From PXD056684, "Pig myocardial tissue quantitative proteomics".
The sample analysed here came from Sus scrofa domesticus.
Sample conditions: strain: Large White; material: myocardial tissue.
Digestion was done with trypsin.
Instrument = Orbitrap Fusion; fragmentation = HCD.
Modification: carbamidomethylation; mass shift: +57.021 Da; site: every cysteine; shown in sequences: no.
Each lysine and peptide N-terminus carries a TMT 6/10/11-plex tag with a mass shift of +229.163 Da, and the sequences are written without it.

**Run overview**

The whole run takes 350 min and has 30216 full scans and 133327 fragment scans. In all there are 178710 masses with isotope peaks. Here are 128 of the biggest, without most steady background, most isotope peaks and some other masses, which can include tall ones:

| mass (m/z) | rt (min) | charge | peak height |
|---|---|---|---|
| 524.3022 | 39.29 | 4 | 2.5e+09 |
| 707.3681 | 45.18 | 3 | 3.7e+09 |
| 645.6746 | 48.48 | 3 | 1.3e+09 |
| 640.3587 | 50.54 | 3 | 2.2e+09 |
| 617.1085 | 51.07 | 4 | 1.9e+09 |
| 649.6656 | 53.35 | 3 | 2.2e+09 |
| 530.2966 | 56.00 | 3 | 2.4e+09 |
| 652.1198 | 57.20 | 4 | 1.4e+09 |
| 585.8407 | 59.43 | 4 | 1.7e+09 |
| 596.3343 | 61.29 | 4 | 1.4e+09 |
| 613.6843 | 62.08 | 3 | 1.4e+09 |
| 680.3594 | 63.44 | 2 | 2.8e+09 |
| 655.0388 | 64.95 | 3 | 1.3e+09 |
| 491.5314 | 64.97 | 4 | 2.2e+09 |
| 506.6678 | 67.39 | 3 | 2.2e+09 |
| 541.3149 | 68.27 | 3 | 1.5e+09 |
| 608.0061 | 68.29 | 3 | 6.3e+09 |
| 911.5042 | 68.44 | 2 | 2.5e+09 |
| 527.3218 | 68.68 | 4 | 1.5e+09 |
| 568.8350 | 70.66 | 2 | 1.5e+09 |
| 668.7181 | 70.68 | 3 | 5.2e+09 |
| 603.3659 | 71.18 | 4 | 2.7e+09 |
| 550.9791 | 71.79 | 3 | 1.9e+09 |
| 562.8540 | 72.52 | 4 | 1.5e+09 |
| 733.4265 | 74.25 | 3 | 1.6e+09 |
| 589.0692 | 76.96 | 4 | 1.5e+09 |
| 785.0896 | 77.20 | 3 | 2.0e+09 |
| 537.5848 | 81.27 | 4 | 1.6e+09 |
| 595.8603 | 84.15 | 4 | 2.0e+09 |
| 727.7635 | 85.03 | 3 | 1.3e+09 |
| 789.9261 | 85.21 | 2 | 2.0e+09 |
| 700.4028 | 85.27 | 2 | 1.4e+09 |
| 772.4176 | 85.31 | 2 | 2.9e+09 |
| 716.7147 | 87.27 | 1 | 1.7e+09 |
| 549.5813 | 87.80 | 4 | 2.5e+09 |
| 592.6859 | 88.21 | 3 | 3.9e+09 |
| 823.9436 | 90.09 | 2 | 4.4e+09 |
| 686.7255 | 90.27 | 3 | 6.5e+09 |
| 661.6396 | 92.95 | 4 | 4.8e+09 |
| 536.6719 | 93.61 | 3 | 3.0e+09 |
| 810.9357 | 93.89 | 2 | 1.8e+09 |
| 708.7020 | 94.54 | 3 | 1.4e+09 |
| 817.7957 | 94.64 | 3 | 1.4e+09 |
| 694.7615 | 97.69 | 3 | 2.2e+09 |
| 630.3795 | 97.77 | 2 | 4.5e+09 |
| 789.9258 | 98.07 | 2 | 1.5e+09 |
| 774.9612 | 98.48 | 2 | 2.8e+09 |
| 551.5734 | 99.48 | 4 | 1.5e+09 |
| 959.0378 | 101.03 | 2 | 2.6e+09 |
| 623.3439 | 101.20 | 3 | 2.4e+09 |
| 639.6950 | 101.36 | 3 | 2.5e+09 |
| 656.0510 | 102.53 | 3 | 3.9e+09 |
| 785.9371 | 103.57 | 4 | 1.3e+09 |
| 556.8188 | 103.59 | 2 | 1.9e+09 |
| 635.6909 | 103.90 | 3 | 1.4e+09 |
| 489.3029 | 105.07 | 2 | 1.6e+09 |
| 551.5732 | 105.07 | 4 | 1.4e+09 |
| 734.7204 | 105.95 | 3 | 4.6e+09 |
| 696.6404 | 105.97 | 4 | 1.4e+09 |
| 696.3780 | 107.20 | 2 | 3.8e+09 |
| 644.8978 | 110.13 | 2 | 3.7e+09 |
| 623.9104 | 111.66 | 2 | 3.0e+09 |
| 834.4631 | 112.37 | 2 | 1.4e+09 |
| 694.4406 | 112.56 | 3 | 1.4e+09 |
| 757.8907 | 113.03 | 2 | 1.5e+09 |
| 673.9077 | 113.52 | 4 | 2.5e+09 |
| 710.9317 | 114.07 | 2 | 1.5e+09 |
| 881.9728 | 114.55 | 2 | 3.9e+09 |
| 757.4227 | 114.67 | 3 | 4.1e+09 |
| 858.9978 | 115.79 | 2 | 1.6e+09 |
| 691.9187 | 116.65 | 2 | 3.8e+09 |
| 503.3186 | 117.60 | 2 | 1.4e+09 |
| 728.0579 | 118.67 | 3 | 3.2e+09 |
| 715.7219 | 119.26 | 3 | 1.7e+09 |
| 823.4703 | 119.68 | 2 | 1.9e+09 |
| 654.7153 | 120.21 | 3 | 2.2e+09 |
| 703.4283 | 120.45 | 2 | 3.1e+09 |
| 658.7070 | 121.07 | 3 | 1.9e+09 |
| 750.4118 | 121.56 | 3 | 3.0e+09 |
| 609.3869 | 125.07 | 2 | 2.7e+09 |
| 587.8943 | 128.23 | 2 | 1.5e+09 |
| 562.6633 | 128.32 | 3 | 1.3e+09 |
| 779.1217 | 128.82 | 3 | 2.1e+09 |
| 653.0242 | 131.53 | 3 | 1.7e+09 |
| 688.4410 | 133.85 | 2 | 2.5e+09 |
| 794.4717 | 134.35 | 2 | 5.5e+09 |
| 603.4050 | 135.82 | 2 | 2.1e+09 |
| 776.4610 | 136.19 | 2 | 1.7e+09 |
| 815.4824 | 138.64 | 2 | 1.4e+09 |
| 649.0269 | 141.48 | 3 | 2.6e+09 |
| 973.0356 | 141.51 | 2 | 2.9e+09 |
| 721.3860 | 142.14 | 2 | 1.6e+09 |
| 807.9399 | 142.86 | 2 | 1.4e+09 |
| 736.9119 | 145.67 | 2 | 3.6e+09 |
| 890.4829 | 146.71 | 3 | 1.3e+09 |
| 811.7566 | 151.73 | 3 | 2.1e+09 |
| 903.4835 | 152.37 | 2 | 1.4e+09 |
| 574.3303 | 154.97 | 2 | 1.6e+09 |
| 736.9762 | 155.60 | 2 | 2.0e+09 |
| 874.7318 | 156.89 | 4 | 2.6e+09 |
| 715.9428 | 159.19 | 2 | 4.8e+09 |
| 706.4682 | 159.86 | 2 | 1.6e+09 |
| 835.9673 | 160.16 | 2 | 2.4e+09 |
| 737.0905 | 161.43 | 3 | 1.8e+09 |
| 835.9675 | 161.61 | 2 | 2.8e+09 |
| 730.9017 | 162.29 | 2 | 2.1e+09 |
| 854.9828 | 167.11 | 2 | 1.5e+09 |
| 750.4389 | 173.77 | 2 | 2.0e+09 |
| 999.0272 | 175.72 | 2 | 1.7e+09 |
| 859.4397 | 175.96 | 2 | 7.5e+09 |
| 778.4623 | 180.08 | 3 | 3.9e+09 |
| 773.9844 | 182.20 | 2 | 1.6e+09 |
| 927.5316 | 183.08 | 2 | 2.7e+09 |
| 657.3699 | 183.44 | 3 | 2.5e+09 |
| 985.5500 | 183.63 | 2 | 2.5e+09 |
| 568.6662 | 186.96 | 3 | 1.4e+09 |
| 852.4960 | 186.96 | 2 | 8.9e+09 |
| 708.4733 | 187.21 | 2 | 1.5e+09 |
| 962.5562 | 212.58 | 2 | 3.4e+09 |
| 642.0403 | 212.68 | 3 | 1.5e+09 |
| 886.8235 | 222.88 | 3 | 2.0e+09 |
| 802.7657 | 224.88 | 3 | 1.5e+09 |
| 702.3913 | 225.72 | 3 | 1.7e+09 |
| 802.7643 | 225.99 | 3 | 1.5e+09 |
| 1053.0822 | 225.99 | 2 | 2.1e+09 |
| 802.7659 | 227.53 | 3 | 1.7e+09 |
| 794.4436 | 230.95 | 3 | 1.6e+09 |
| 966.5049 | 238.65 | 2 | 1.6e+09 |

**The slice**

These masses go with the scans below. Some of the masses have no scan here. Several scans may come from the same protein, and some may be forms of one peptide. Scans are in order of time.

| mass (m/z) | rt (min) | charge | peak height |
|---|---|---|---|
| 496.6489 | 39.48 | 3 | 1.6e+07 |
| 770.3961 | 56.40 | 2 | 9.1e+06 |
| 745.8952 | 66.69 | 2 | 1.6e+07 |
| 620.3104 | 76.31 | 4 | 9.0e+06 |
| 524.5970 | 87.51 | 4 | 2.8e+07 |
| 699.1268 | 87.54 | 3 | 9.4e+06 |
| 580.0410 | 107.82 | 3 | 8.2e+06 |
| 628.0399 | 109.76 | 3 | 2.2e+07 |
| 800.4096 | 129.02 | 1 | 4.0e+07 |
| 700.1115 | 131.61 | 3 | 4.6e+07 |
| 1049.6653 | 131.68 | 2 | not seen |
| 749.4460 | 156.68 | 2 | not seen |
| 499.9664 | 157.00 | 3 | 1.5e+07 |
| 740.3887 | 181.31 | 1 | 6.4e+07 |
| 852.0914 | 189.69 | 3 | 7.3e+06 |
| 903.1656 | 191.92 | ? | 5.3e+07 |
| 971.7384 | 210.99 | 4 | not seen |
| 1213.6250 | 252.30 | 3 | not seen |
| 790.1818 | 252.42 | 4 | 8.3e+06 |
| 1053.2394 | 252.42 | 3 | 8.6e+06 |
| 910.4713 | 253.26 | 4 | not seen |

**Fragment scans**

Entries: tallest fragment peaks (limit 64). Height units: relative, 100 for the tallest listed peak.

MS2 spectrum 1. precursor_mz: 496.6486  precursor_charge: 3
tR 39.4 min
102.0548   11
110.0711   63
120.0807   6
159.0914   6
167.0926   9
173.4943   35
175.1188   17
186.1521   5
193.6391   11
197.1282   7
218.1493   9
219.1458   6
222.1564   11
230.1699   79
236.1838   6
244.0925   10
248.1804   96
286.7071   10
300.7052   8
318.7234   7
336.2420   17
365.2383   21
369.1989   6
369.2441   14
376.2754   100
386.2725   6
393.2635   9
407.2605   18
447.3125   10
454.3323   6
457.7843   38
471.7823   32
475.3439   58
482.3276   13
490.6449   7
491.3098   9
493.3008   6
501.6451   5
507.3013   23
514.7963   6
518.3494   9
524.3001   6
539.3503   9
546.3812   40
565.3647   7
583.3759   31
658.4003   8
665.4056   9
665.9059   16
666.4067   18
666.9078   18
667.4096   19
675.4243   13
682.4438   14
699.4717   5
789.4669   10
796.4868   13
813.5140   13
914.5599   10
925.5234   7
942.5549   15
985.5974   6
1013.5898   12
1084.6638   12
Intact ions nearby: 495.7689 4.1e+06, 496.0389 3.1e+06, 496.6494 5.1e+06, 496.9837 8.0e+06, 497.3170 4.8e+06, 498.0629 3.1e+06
Proposed peptides:
1. RLTVNEAVK [0.99]
Source protein: Plectin (A0A480IPA8)
Peak identities:
376.28 → y1
230.17 → tag ion
475.34 → y2
546.38 → y3
471.78 → b6^2
583.38 → b3-NH3
507.30 → b7^2
407.26 → b5^2
942.55 → b6
682.44 → b4-NH3
813.51 → b5
675.42 → y4
796.49 → b5-NH3
482.33 → b2-NH3
1013.59 → b7
1084.66 → y8-H2O
193.64 → b1^2
102.05 → Imm-E
914.56 → a6
789.47 → y5
244.09 → internal-NE
300.71 → b3^2
658.40 → y4-NH3
925.52 → b6-NH3
490.64 → p-H2O^3
386.27 → b1
985.60 → a7
699.47 → b4

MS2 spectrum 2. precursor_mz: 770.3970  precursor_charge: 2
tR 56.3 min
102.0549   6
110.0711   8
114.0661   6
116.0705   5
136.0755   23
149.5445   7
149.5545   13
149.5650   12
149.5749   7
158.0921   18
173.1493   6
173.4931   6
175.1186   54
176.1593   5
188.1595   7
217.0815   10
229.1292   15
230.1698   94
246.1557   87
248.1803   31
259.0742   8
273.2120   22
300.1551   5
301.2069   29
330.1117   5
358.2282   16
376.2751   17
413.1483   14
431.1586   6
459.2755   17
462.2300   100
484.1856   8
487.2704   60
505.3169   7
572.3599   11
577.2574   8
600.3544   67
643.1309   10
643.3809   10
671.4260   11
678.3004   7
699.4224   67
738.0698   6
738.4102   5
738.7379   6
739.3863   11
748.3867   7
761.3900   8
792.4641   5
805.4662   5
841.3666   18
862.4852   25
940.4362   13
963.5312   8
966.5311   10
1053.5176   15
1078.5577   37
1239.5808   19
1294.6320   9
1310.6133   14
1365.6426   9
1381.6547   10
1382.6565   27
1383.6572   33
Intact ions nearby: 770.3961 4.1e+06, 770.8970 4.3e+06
Proposed peptides:
1. AGELVYTDSEAR [0.99]
Source protein: Plectin (A0A480IPA8)
Peak identities:
462.23 → y4
230.17 → tag ion
246.16 → y2
699.42 → b5
600.35 → b4
487.27 → b3
175.12 → y1
1078.56 → b8
301.21 → b1
862.49 → b6
136.08 → Imm-Y
273.21 → a1
1239.58 → y11
158.09 → y1-NH3
841.37 → y7
459.28 → a3
358.23 → b2
229.13 → y2-NH3
1053.52 → y9
940.44 → y8
572.36 → a4
671.43 → a5
217.08 → internal-TD
1294.63 → b10
577.26 → y5
761.39 → p-H2O^2
963.53 → b7
678.30 → y6
102.05 → Imm-E
300.16 → internal-GEL

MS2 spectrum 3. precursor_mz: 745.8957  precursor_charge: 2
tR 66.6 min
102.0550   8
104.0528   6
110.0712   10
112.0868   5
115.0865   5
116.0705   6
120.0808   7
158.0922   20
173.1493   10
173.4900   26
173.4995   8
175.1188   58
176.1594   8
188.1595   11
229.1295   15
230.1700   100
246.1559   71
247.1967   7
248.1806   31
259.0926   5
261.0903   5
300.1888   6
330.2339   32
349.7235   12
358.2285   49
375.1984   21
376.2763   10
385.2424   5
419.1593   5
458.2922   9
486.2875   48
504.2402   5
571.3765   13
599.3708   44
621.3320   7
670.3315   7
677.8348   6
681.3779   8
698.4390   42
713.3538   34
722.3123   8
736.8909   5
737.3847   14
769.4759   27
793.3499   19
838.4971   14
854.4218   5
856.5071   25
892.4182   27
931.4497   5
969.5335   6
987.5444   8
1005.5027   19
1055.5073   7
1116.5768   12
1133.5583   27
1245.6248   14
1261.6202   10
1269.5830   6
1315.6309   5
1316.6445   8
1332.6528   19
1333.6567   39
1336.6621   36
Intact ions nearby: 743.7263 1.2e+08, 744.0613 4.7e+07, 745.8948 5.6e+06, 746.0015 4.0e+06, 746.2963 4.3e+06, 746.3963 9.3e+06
Proposed peptides:
1. QQLVASMEEAR [0.99]
Source protein: Plectin (A0A480IPA8)
Peak identities:
230.17 → tag ion
246.16 → y2
175.12 → y1
358.23 → b1
486.29 → b2
599.37 → b3
698.44 → b4
330.23 → a1
892.42 → y8
1133.56 → y10
769.48 → b5
856.51 → b6
375.20 → y3
158.09 → y1-NH3
1005.50 → y9
793.35 → y7
229.13 → y2-NH3
838.50 → b6-H2O
1245.62 → b9
737.38 → p-NH3^2
571.38 → a3
458.29 → a2
722.31 → y6
987.54 → b7
102.06 → Imm-E
104.05 → Imm-M
969.53 → b7-H2O
736.89 → p-H2O^2
112.09 → Imm-R-NH3
419.16 → internal-ASME
261.09 → internal-ME
259.09 → internal-EE
504.24 → y4

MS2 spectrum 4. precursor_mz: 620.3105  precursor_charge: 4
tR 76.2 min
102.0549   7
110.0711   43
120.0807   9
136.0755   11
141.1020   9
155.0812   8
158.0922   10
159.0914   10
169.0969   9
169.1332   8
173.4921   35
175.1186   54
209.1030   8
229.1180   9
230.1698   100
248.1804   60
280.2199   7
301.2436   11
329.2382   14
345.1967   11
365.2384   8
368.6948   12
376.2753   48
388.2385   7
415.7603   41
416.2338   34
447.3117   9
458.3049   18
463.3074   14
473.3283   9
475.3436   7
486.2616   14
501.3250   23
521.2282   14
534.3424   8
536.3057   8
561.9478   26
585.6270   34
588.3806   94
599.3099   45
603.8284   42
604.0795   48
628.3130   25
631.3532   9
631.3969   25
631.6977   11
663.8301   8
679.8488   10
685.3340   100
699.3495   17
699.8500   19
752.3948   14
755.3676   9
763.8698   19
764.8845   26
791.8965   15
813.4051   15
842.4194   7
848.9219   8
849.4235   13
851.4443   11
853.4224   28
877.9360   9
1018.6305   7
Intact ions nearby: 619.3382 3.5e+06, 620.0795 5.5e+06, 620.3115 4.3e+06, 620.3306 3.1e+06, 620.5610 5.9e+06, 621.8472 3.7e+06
Proposed peptides:
1. DAPDGPAVEAEPEHAFDGLRR [0.99]
Source protein: Plectin (A0A480IPA8)
Peak identities:
685.33 → b5
230.17 → tag ion
175.12 → y1
599.31 → y10^2
110.07 → Imm-H
416.23 → b2
853.42 → b7
628.31 → b4
501.33 → y4
699.85 → y12^2 iso1
763.87 → y13^2
699.35 → y12^2
813.41 → y14^2
486.26 → y8^2
849.42 → y15^2 iso1
345.20 → b1
158.09 → y1-NH3
120.08 → Imm-F
848.92 → y15^2
663.83 → y11^2
102.05 → Imm-E
388.24 → a2

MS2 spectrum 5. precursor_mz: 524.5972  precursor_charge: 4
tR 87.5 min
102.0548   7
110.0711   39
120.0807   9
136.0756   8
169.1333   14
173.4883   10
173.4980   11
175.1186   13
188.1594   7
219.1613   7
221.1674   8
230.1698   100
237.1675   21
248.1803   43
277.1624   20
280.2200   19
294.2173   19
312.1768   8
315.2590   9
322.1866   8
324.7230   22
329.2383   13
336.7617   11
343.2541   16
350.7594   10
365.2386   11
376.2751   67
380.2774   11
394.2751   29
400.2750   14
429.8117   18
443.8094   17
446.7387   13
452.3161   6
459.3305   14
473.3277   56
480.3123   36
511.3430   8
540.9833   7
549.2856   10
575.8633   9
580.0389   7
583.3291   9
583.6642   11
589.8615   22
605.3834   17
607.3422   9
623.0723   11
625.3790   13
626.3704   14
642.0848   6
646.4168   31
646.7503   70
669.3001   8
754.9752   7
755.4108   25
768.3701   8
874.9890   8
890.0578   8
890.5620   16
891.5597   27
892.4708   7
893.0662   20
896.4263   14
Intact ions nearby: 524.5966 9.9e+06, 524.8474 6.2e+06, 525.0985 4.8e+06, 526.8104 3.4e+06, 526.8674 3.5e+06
Proposed peptides:
1. KLSVYEALKK [0.99]
Source protein: Plectin (A0A480IPA8)
Peak identities:
230.17 → tag ion
376.28 → y1
394.28 → b3^2
589.86 → b6^2
294.22 → b1^2
443.81 → b4^2
605.38 → y6^2
459.33 → y4^2
625.38 → b7^2
350.76 → b2^2
136.08 → Imm-Y
102.05 → Imm-E
754.98 → y9^2

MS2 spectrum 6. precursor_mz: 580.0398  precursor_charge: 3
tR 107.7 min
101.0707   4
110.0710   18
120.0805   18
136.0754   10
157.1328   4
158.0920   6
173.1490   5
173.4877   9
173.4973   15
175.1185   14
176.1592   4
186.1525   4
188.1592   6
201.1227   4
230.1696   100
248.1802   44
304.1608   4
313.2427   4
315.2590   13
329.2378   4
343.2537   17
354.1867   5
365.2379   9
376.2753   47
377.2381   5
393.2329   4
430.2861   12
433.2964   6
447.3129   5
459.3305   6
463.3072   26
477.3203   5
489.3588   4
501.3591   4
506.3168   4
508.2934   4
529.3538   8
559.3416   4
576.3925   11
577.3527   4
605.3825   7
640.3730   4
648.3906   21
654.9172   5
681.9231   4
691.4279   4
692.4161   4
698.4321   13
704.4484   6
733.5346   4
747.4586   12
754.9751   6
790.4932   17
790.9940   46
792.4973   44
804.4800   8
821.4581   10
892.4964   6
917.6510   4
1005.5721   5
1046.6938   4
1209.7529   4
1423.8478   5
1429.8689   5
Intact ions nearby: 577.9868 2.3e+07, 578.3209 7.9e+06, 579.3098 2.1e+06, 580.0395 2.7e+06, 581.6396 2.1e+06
Relative to scan 5, this peptide measures about 357.26 Da lighter. Recurring here: that scan's y1, y4^2 and y6^2.
Proposed peptides:
1. LSVYEALKK [0.99]
Source protein: Plectin (A0A480IPA8)
Peak identities:
230.17 → tag ion
376.28 → y1
343.25 → b1
698.43 → y8^2
315.26 → a1
430.29 → b2
136.08 → Imm-Y
821.46 → b5
529.35 → b3
605.38 → y6^2
459.33 → y4^2
892.50 → b6
654.92 → y7^2
1005.57 → b7
692.42 → b4
917.65 → y4
1046.69 → y5
733.53 → y2
1209.75 → y6
681.92 → b8^2
501.36 → a3

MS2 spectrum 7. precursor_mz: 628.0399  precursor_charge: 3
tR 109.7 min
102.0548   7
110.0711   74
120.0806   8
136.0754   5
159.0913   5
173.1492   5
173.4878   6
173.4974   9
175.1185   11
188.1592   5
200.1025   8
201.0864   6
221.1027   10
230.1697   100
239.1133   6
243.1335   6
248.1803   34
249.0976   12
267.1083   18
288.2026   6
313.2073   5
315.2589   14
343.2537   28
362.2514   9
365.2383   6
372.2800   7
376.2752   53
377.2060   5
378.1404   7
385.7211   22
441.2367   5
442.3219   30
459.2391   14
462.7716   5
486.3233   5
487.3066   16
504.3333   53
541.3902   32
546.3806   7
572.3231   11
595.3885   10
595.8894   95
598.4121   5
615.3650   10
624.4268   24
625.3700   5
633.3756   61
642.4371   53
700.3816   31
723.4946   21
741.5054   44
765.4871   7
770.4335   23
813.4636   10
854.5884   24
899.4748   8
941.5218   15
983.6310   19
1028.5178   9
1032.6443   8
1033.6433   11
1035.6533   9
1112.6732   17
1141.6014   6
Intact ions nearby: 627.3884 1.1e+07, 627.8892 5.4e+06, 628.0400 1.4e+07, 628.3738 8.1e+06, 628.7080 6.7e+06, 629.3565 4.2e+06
Proposed peptides:
1. IVVTVLEEHEQK [0.99]
Source protein: Plectin (A0A480IPA8)
Peak identities:
230.17 → tag ion
110.07 → Imm-H
633.38 → y3
376.28 → y1
504.33 → y2
642.44 → b4
741.51 → b5
541.39 → b3
442.32 → b2
343.25 → b1
624.43 → b4-H2O
854.59 → b6
770.43 → y4
385.72 → y4^2
723.49 → b5-H2O
983.63 → b7
267.11 → internal-EH
1112.67 → b8
487.31 → y2-NH3
315.26 → a1
249.10 → internal-EH-H2O
615.37 → y3-H2O
1028.52 → y6
899.47 → y5
102.05 → Imm-E
243.13 → internal-LE
239.11 → internal-EH-CO
1141.60 → y7
486.32 → y2-H2O
625.37 → b9^2
377.21 → y4-NH3^2
441.24 → y5-H2O^2

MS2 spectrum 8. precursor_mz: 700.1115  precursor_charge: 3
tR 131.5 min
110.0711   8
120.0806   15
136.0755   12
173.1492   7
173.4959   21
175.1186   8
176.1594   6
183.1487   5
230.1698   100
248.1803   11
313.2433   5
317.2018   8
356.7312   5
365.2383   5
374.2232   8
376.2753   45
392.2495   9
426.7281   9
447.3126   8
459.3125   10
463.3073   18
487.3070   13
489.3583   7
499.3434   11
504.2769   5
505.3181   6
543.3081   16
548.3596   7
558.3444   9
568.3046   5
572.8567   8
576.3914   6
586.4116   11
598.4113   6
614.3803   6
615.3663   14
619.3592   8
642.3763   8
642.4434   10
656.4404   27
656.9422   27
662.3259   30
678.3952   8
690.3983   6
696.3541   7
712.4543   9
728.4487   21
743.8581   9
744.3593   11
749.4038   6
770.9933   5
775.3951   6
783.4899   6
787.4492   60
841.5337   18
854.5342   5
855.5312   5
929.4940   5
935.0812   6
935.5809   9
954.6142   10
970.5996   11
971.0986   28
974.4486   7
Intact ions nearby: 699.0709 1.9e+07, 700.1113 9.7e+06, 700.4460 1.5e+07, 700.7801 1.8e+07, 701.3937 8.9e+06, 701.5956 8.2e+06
Proposed peptides:
1. SGIAGLLLKPANEK [0.99]
Source protein: Plectin (A0A480IPA8)
Peak identities:
230.17 → tag ion
787.45 → y5
376.28 → y1
656.94 → b9^2 iso1
656.44 → b9^2
728.45 → b6
841.53 → b7
615.37 → b5
487.31 → b3
954.61 → b8
459.31 → a3
558.34 → b4
374.22 → b2
317.20 → b1
619.36 → y3
572.86 → y6^2
505.32 → y2
690.40 → y4
854.53 → y12-NH3^2
770.99 → y10^2
Another precursor seems to contribute: AVVVNAAQLASYSQSK, 3+, precursor 698.74. Ions: y2 463.31, b3 499.34, b4 598.41, y4 678.40, b5 712.45, b6 783.49

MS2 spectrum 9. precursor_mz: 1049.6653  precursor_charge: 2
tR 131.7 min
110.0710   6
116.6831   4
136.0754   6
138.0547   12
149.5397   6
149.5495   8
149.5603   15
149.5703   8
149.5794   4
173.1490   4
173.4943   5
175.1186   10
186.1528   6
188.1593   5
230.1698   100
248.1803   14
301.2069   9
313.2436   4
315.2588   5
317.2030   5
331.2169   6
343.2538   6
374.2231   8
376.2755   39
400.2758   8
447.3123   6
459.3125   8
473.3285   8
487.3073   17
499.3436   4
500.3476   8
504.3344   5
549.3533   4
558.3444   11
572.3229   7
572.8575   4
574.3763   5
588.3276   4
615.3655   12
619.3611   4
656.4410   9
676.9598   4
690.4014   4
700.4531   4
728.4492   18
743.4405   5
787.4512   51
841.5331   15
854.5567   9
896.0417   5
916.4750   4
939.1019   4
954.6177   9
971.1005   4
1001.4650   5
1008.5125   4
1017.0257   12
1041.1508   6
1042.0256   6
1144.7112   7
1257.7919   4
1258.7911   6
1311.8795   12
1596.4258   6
Same neutral mass as scan 8, at another charge and at about the same time. Recurring here: scan 8's b6, b7, b8, b9^2, y1, y3, y4 and y5.
Proposed peptides:
1. SGIAGLLLKPANEK [0.99]
Source protein: Plectin (A0A480IPA8)
Peak identities:
230.17 → tag ion
787.45 → y5
376.28 → y1
728.45 → b6
487.31 → b3
841.53 → b7
1311.88 → b9
615.37 → b5
558.34 → b4
954.62 → b8
656.44 → b9^2
374.22 → b2
459.31 → a3
1144.71 → y6
1041.15 → p-NH3^2
1258.79 → y7 iso1
317.20 → b1
690.40 → y4
700.45 → a6
1257.79 → y7
619.36 → y3

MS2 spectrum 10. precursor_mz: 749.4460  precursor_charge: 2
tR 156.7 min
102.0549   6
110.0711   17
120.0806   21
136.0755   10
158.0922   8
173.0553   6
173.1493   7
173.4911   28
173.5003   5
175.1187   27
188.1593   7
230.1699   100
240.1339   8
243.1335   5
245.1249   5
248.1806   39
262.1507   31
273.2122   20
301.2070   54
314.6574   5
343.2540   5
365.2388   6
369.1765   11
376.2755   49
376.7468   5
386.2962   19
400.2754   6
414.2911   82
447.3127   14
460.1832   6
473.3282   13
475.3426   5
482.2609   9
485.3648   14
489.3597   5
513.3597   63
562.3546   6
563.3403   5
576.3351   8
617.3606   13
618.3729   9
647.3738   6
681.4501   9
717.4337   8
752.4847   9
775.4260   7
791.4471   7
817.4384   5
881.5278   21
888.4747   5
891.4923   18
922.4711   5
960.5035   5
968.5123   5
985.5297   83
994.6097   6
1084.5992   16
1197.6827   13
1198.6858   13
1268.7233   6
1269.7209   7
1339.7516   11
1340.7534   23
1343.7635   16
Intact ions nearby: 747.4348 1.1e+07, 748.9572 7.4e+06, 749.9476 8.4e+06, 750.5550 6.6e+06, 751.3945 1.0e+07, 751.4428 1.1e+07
Proposed peptides:
1. ALVPAAELLESR [0.99]
Source protein: Plectin (A0A480IPA8)
Peak identities:
230.17 → tag ion
985.53 → y9
414.29 → b2
513.36 → b3
301.21 → b1
262.15 → y2
175.12 → y1
881.53 → b7
273.21 → a1
386.30 → a2
1084.60 → y10
485.36 → a3
617.36 → y5
1198.69 → y11 iso1
1197.68 → y11
369.18 → internal-PAAE
752.48 → b6
681.45 → b5
482.26 → internal-PAAEL
158.09 → y1-NH3
240.13 → internal-PAA
994.61 → b8
102.05 → Imm-E
968.51 → y9-NH3
245.12 → y2-NH3
817.44 → y7
888.47 → y8
243.13 → internal-EL

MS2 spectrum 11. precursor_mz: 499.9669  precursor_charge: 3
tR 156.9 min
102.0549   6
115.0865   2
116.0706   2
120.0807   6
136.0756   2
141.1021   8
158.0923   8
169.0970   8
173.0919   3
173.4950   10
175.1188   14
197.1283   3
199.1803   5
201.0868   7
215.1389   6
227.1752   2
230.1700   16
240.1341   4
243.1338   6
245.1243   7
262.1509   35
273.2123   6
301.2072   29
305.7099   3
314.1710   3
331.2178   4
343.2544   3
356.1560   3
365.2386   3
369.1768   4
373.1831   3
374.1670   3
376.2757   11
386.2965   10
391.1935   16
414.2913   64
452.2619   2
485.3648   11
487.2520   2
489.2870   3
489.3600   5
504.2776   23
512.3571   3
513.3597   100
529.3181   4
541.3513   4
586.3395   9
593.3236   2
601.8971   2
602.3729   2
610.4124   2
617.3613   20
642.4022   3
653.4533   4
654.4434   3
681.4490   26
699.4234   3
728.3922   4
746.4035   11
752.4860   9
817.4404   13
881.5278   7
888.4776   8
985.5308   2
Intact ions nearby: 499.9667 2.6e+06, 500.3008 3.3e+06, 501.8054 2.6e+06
The same neutral mass as scan 10, at another charge and at about the same time. Recurring here: that scan's b6, b7, y1, y2, y5, y7, y8 and y9.
Proposed peptides:
1. ALVPAAELLESR [0.99]
Source protein: Plectin (A0A480IPA8)
Peak identities:
513.36 → b3
414.29 → b2
262.15 → y2
301.21 → b1
681.45 → b5
504.28 → y4
617.36 → y5
230.17 → tag ion
391.19 → y3
175.12 → y1
817.44 → y7
746.40 → y6
485.36 → a3
386.30 → a2
752.49 → b6
141.10 → internal-PA-CO
158.09 → y1-NH3
169.10 → internal-PA
888.48 → y8
881.53 → b7
245.12 → y2-NH3
201.09 → internal-AE
215.14 → internal-EL-CO
102.05 → Imm-E
273.21 → a1
243.13 → internal-EL
199.18 → internal-LL-CO
240.13 → internal-PAA
728.39 → y6-H2O
653.45 → a5
369.18 → internal-PAAE
173.09 → internal-AE-CO
373.18 → y3-H2O
314.17 → internal-AEL
197.13 → internal-VP
374.17 → y3-NH3
227.18 → internal-LL
985.53 → y9
610.41 → b4
487.25 → y4-NH3

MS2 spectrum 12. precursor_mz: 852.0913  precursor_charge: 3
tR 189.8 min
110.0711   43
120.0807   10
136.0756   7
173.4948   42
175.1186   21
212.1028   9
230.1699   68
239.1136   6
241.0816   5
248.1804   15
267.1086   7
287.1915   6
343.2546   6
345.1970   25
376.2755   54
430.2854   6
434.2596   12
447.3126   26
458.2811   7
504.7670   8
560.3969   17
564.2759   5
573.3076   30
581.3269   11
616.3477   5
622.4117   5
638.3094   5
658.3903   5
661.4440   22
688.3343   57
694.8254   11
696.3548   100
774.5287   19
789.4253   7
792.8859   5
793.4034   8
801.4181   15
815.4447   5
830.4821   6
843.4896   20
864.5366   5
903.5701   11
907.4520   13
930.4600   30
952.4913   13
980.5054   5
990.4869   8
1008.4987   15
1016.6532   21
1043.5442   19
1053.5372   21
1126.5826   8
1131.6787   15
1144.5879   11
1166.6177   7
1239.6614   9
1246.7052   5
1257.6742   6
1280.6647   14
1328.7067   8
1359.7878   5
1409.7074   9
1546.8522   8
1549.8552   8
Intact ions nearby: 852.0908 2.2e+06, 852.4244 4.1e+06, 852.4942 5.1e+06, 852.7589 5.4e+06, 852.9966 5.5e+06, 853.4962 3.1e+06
Proposed peptides:
1. GFFDPNTHENLTYMQLLER [0.99]
Source protein: Plectin (A0A480IPA8)
Peak identities:
696.35 → b4
230.17 → tag ion
110.07 → Imm-H
1053.54 → y8
175.12 → y1
1008.50 → b7
1280.66 → y10
952.49 → y7
907.45 → b6
434.26 → b2
581.33 → b3
694.83 → b10^2
120.08 → Imm-F
1409.71 → y11
990.49 → b7-H2O
793.40 → b5
789.43 → y6
136.08 → Imm-Y
1166.62 → y9
287.19 → b1
564.28 → b8-H2O^2
792.89 → b12-H2O^2
980.51 → a7
658.39 → y5
Another precursor seems to contribute: DIDDLELTLAK, 2+, precursor 852.50. Ions: y1 376.28, y2 447.31, b2 458.28, y3 560.40, b3 573.31, y4 661.44, b4 688.33, y5 774.53, b5 801.42, y6 903.57, b6 930.46, y7 1016.65, b7 1043.54, y8 1131.68, b8 1144.59, y9 1246.71, b9 1257.67, b10 1328.71, y10 1359.79

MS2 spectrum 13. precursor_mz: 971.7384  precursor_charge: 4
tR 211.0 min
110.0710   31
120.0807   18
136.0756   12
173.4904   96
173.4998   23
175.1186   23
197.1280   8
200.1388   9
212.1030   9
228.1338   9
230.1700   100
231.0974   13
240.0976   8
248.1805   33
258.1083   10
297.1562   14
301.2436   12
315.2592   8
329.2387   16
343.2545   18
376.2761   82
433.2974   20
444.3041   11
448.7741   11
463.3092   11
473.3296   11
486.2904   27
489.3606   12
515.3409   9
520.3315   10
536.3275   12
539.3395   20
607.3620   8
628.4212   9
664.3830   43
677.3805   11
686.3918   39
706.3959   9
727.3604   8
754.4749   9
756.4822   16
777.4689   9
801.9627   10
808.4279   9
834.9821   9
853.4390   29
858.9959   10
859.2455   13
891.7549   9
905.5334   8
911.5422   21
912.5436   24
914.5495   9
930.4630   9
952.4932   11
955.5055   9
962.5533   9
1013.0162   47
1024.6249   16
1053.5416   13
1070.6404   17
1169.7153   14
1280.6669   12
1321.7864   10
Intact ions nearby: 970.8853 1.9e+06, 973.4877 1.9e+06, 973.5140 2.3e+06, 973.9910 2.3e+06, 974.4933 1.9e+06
Proposed peptides:
1. VLEDPSDDTKGFFDPNTHENLTYMQLLER at M+1 [0.85]
Source protein: Plectin (A0A480IPA8)
Peak identities:
230.17 → tag ion
1013.02 → b14^2
686.39 → b4
110.07 → Imm-H
175.12 → y1
120.08 → Imm-F
329.24 → b1
1053.54 → y8
301.24 → a1
1280.67 → y10
136.08 → Imm-Y
952.49 → y7
955.51 → b13^2
808.43 → b11^2

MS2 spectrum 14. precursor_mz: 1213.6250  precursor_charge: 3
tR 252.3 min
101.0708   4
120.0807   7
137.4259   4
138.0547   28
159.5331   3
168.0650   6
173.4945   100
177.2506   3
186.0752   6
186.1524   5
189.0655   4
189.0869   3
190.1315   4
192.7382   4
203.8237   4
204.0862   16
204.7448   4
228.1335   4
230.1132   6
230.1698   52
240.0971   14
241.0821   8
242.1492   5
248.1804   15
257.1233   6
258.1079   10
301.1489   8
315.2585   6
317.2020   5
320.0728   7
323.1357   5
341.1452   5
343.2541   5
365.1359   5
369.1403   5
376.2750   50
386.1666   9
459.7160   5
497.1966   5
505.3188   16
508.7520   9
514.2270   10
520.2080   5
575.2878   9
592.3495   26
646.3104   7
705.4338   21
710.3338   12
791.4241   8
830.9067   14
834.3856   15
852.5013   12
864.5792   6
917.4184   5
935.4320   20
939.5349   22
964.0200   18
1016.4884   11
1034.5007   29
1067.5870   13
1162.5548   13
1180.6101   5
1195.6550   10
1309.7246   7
Proposed peptides:
1. SEEMQTVQQEQLLQETQALQQSFLSEK [0.99]
Source protein: Plectin (A0A480IPA8)
Peak identities:
230.17 → tag ion
376.28 → y1
1034.50 → b7
592.35 → y3
939.53 → y6
705.43 → y4
935.43 → b6
505.32 → y2
834.39 → b5
1162.55 → b8
1067.59 → y7
852.50 → y5
1016.49 → b7-H2O
514.23 → internal-QQEQ
1195.66 → y8
386.17 → internal-QQE
575.29 → b3
301.15 → internal-TQA
120.08 → Imm-F
917.42 → b6-H2O
317.20 → b1
101.07 → Imm-Q

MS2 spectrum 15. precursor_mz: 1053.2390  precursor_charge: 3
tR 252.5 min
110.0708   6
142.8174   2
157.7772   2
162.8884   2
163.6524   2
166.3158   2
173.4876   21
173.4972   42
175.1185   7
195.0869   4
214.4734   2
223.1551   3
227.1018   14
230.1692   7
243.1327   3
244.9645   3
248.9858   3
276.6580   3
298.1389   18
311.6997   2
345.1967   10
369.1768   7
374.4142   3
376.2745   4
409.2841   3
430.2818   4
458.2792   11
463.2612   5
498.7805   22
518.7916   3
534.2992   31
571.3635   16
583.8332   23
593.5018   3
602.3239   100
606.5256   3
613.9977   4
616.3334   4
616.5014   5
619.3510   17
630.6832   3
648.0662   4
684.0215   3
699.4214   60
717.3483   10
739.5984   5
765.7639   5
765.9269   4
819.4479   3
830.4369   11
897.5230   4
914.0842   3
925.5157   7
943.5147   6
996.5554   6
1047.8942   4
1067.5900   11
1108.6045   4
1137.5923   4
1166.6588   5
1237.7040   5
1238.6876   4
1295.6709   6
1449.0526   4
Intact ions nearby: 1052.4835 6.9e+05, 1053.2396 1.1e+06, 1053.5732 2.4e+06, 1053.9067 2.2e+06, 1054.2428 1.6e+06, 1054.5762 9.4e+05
Proposed peptides:
1. DLLQPEAAVALLEAQAGTGHIIDPATSAR [0.99]
Source protein: Plectin (A0A480IPA8)
Peak identities:
602.32 → y6
699.42 → b4
298.14 → internal-PEA
571.36 → b3
227.10 → internal-PE
1067.59 → b8
830.44 → y8
458.28 → b2
717.35 → y7
345.20 → b1
175.12 → y1
230.17 → tag ion
925.52 → b6
369.18 → internal-PEAA
943.51 → y9
1295.67 → y13
110.07 → Imm-H
996.56 → b7
463.26 → y9-H2O^2
1166.66 → b9
1237.70 → b10
430.28 → a2
897.52 → a6
1137.59 → y11
195.09 → internal-GH
243.13 → internal-LE

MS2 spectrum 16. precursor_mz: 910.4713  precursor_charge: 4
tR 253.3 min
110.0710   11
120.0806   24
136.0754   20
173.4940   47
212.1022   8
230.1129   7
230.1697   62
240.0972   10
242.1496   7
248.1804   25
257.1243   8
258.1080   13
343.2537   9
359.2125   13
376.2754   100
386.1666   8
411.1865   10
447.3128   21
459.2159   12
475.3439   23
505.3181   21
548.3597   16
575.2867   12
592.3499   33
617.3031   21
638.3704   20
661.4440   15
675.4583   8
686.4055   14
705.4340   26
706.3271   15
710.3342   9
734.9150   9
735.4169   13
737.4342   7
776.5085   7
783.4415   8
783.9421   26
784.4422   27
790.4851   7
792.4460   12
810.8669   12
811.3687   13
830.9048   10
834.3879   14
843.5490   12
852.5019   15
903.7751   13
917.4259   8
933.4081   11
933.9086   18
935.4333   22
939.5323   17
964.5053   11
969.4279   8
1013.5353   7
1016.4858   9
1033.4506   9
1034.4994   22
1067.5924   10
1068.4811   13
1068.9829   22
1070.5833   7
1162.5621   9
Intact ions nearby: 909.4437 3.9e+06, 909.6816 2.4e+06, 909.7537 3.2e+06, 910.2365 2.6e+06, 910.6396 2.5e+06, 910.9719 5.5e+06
Same neutral mass as scan 14, in a different charge state. Shared peaks include scan 14's b8, y1, y2, y3, y4, y5, y6 and y7.
Proposed peptides:
1. SEEMQTVQQEQLLQETQALQQSFLSEK [0.99]
Source protein: Plectin (A0A480IPA8)
Peak identities:
376.28 → y1
230.17 → tag ion
592.35 → y3
705.43 → y4
120.08 → Imm-F
1034.50 → b7
935.43 → b6
505.32 → y2
939.53 → y6
852.50 → y5
706.33 → b4
834.39 → b5
575.29 → b3
1067.59 → y7
1162.56 → b8
1016.49 → b7-H2O
386.17 → internal-QQE
917.43 → b6-H2O

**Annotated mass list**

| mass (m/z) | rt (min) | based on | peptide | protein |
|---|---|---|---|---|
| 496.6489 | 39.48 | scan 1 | RLTVNEAVK | Plectin (A0A480IPA8) |
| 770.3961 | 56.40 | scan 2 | AGELVYTDSEAR | Plectin (A0A480IPA8) |
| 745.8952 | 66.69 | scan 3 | QQLVASMEEAR | Plectin (A0A480IPA8) |
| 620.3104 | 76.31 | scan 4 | DAPDGPAVEAEPEHAFDGLRR | Plectin (A0A480IPA8) |
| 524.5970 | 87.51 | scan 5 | KLSVYEALKK | Plectin (A0A480IPA8) |
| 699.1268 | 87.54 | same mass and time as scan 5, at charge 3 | KLSVYEALKK | Plectin (A0A480IPA8) |
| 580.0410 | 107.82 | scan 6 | LSVYEALKK | Plectin (A0A480IPA8) |
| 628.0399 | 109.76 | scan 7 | IVVTVLEEHEQK | Plectin (A0A480IPA8) |
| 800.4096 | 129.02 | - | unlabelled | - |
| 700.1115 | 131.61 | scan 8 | SGIAGLLLKPANEK | Plectin (A0A480IPA8) |
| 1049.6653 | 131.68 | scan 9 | SGIAGLLLKPANEK | Plectin (A0A480IPA8) |
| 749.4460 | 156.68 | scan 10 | ALVPAAELLESR | Plectin (A0A480IPA8) |
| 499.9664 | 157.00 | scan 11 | ALVPAAELLESR | Plectin (A0A480IPA8) |
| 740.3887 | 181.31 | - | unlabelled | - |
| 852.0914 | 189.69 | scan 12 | GFFDPNTHENLTYMQLLER | Plectin (A0A480IPA8) |
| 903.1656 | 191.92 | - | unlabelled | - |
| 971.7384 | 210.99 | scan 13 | VLEDPSDDTKGFFDPNTHENLTYMQLLER at M+1 | Plectin (A0A480IPA8) |
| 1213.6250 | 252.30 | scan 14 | SEEMQTVQQEQLLQETQALQQSFLSEK | Plectin (A0A480IPA8) |
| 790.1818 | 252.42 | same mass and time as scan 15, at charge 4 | DLLQPEAAVALLEAQAGTGHIIDPATSAR | Plectin (A0A480IPA8) |
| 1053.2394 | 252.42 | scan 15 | DLLQPEAAVALLEAQAGTGHIIDPATSAR | Plectin (A0A480IPA8) |
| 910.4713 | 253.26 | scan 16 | SEEMQTVQQEQLLQETQALQQSFLSEK | Plectin (A0A480IPA8) |

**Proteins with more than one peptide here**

- Scans 1, 2, 3, 4, 5, 6, 7, 8, 9, 10, 11, 12, 13, 14, 15 and 16: 13 peptides of Plectin (A0A480IPA8). These scans cover residues 2457-2483, 2530-2540, 2615-2635, 2680-2693, 2731-2739, 2826-2854, 2875-2886, 2942-2953, 2963-2974 and 3021-3059 of its 4531 residues.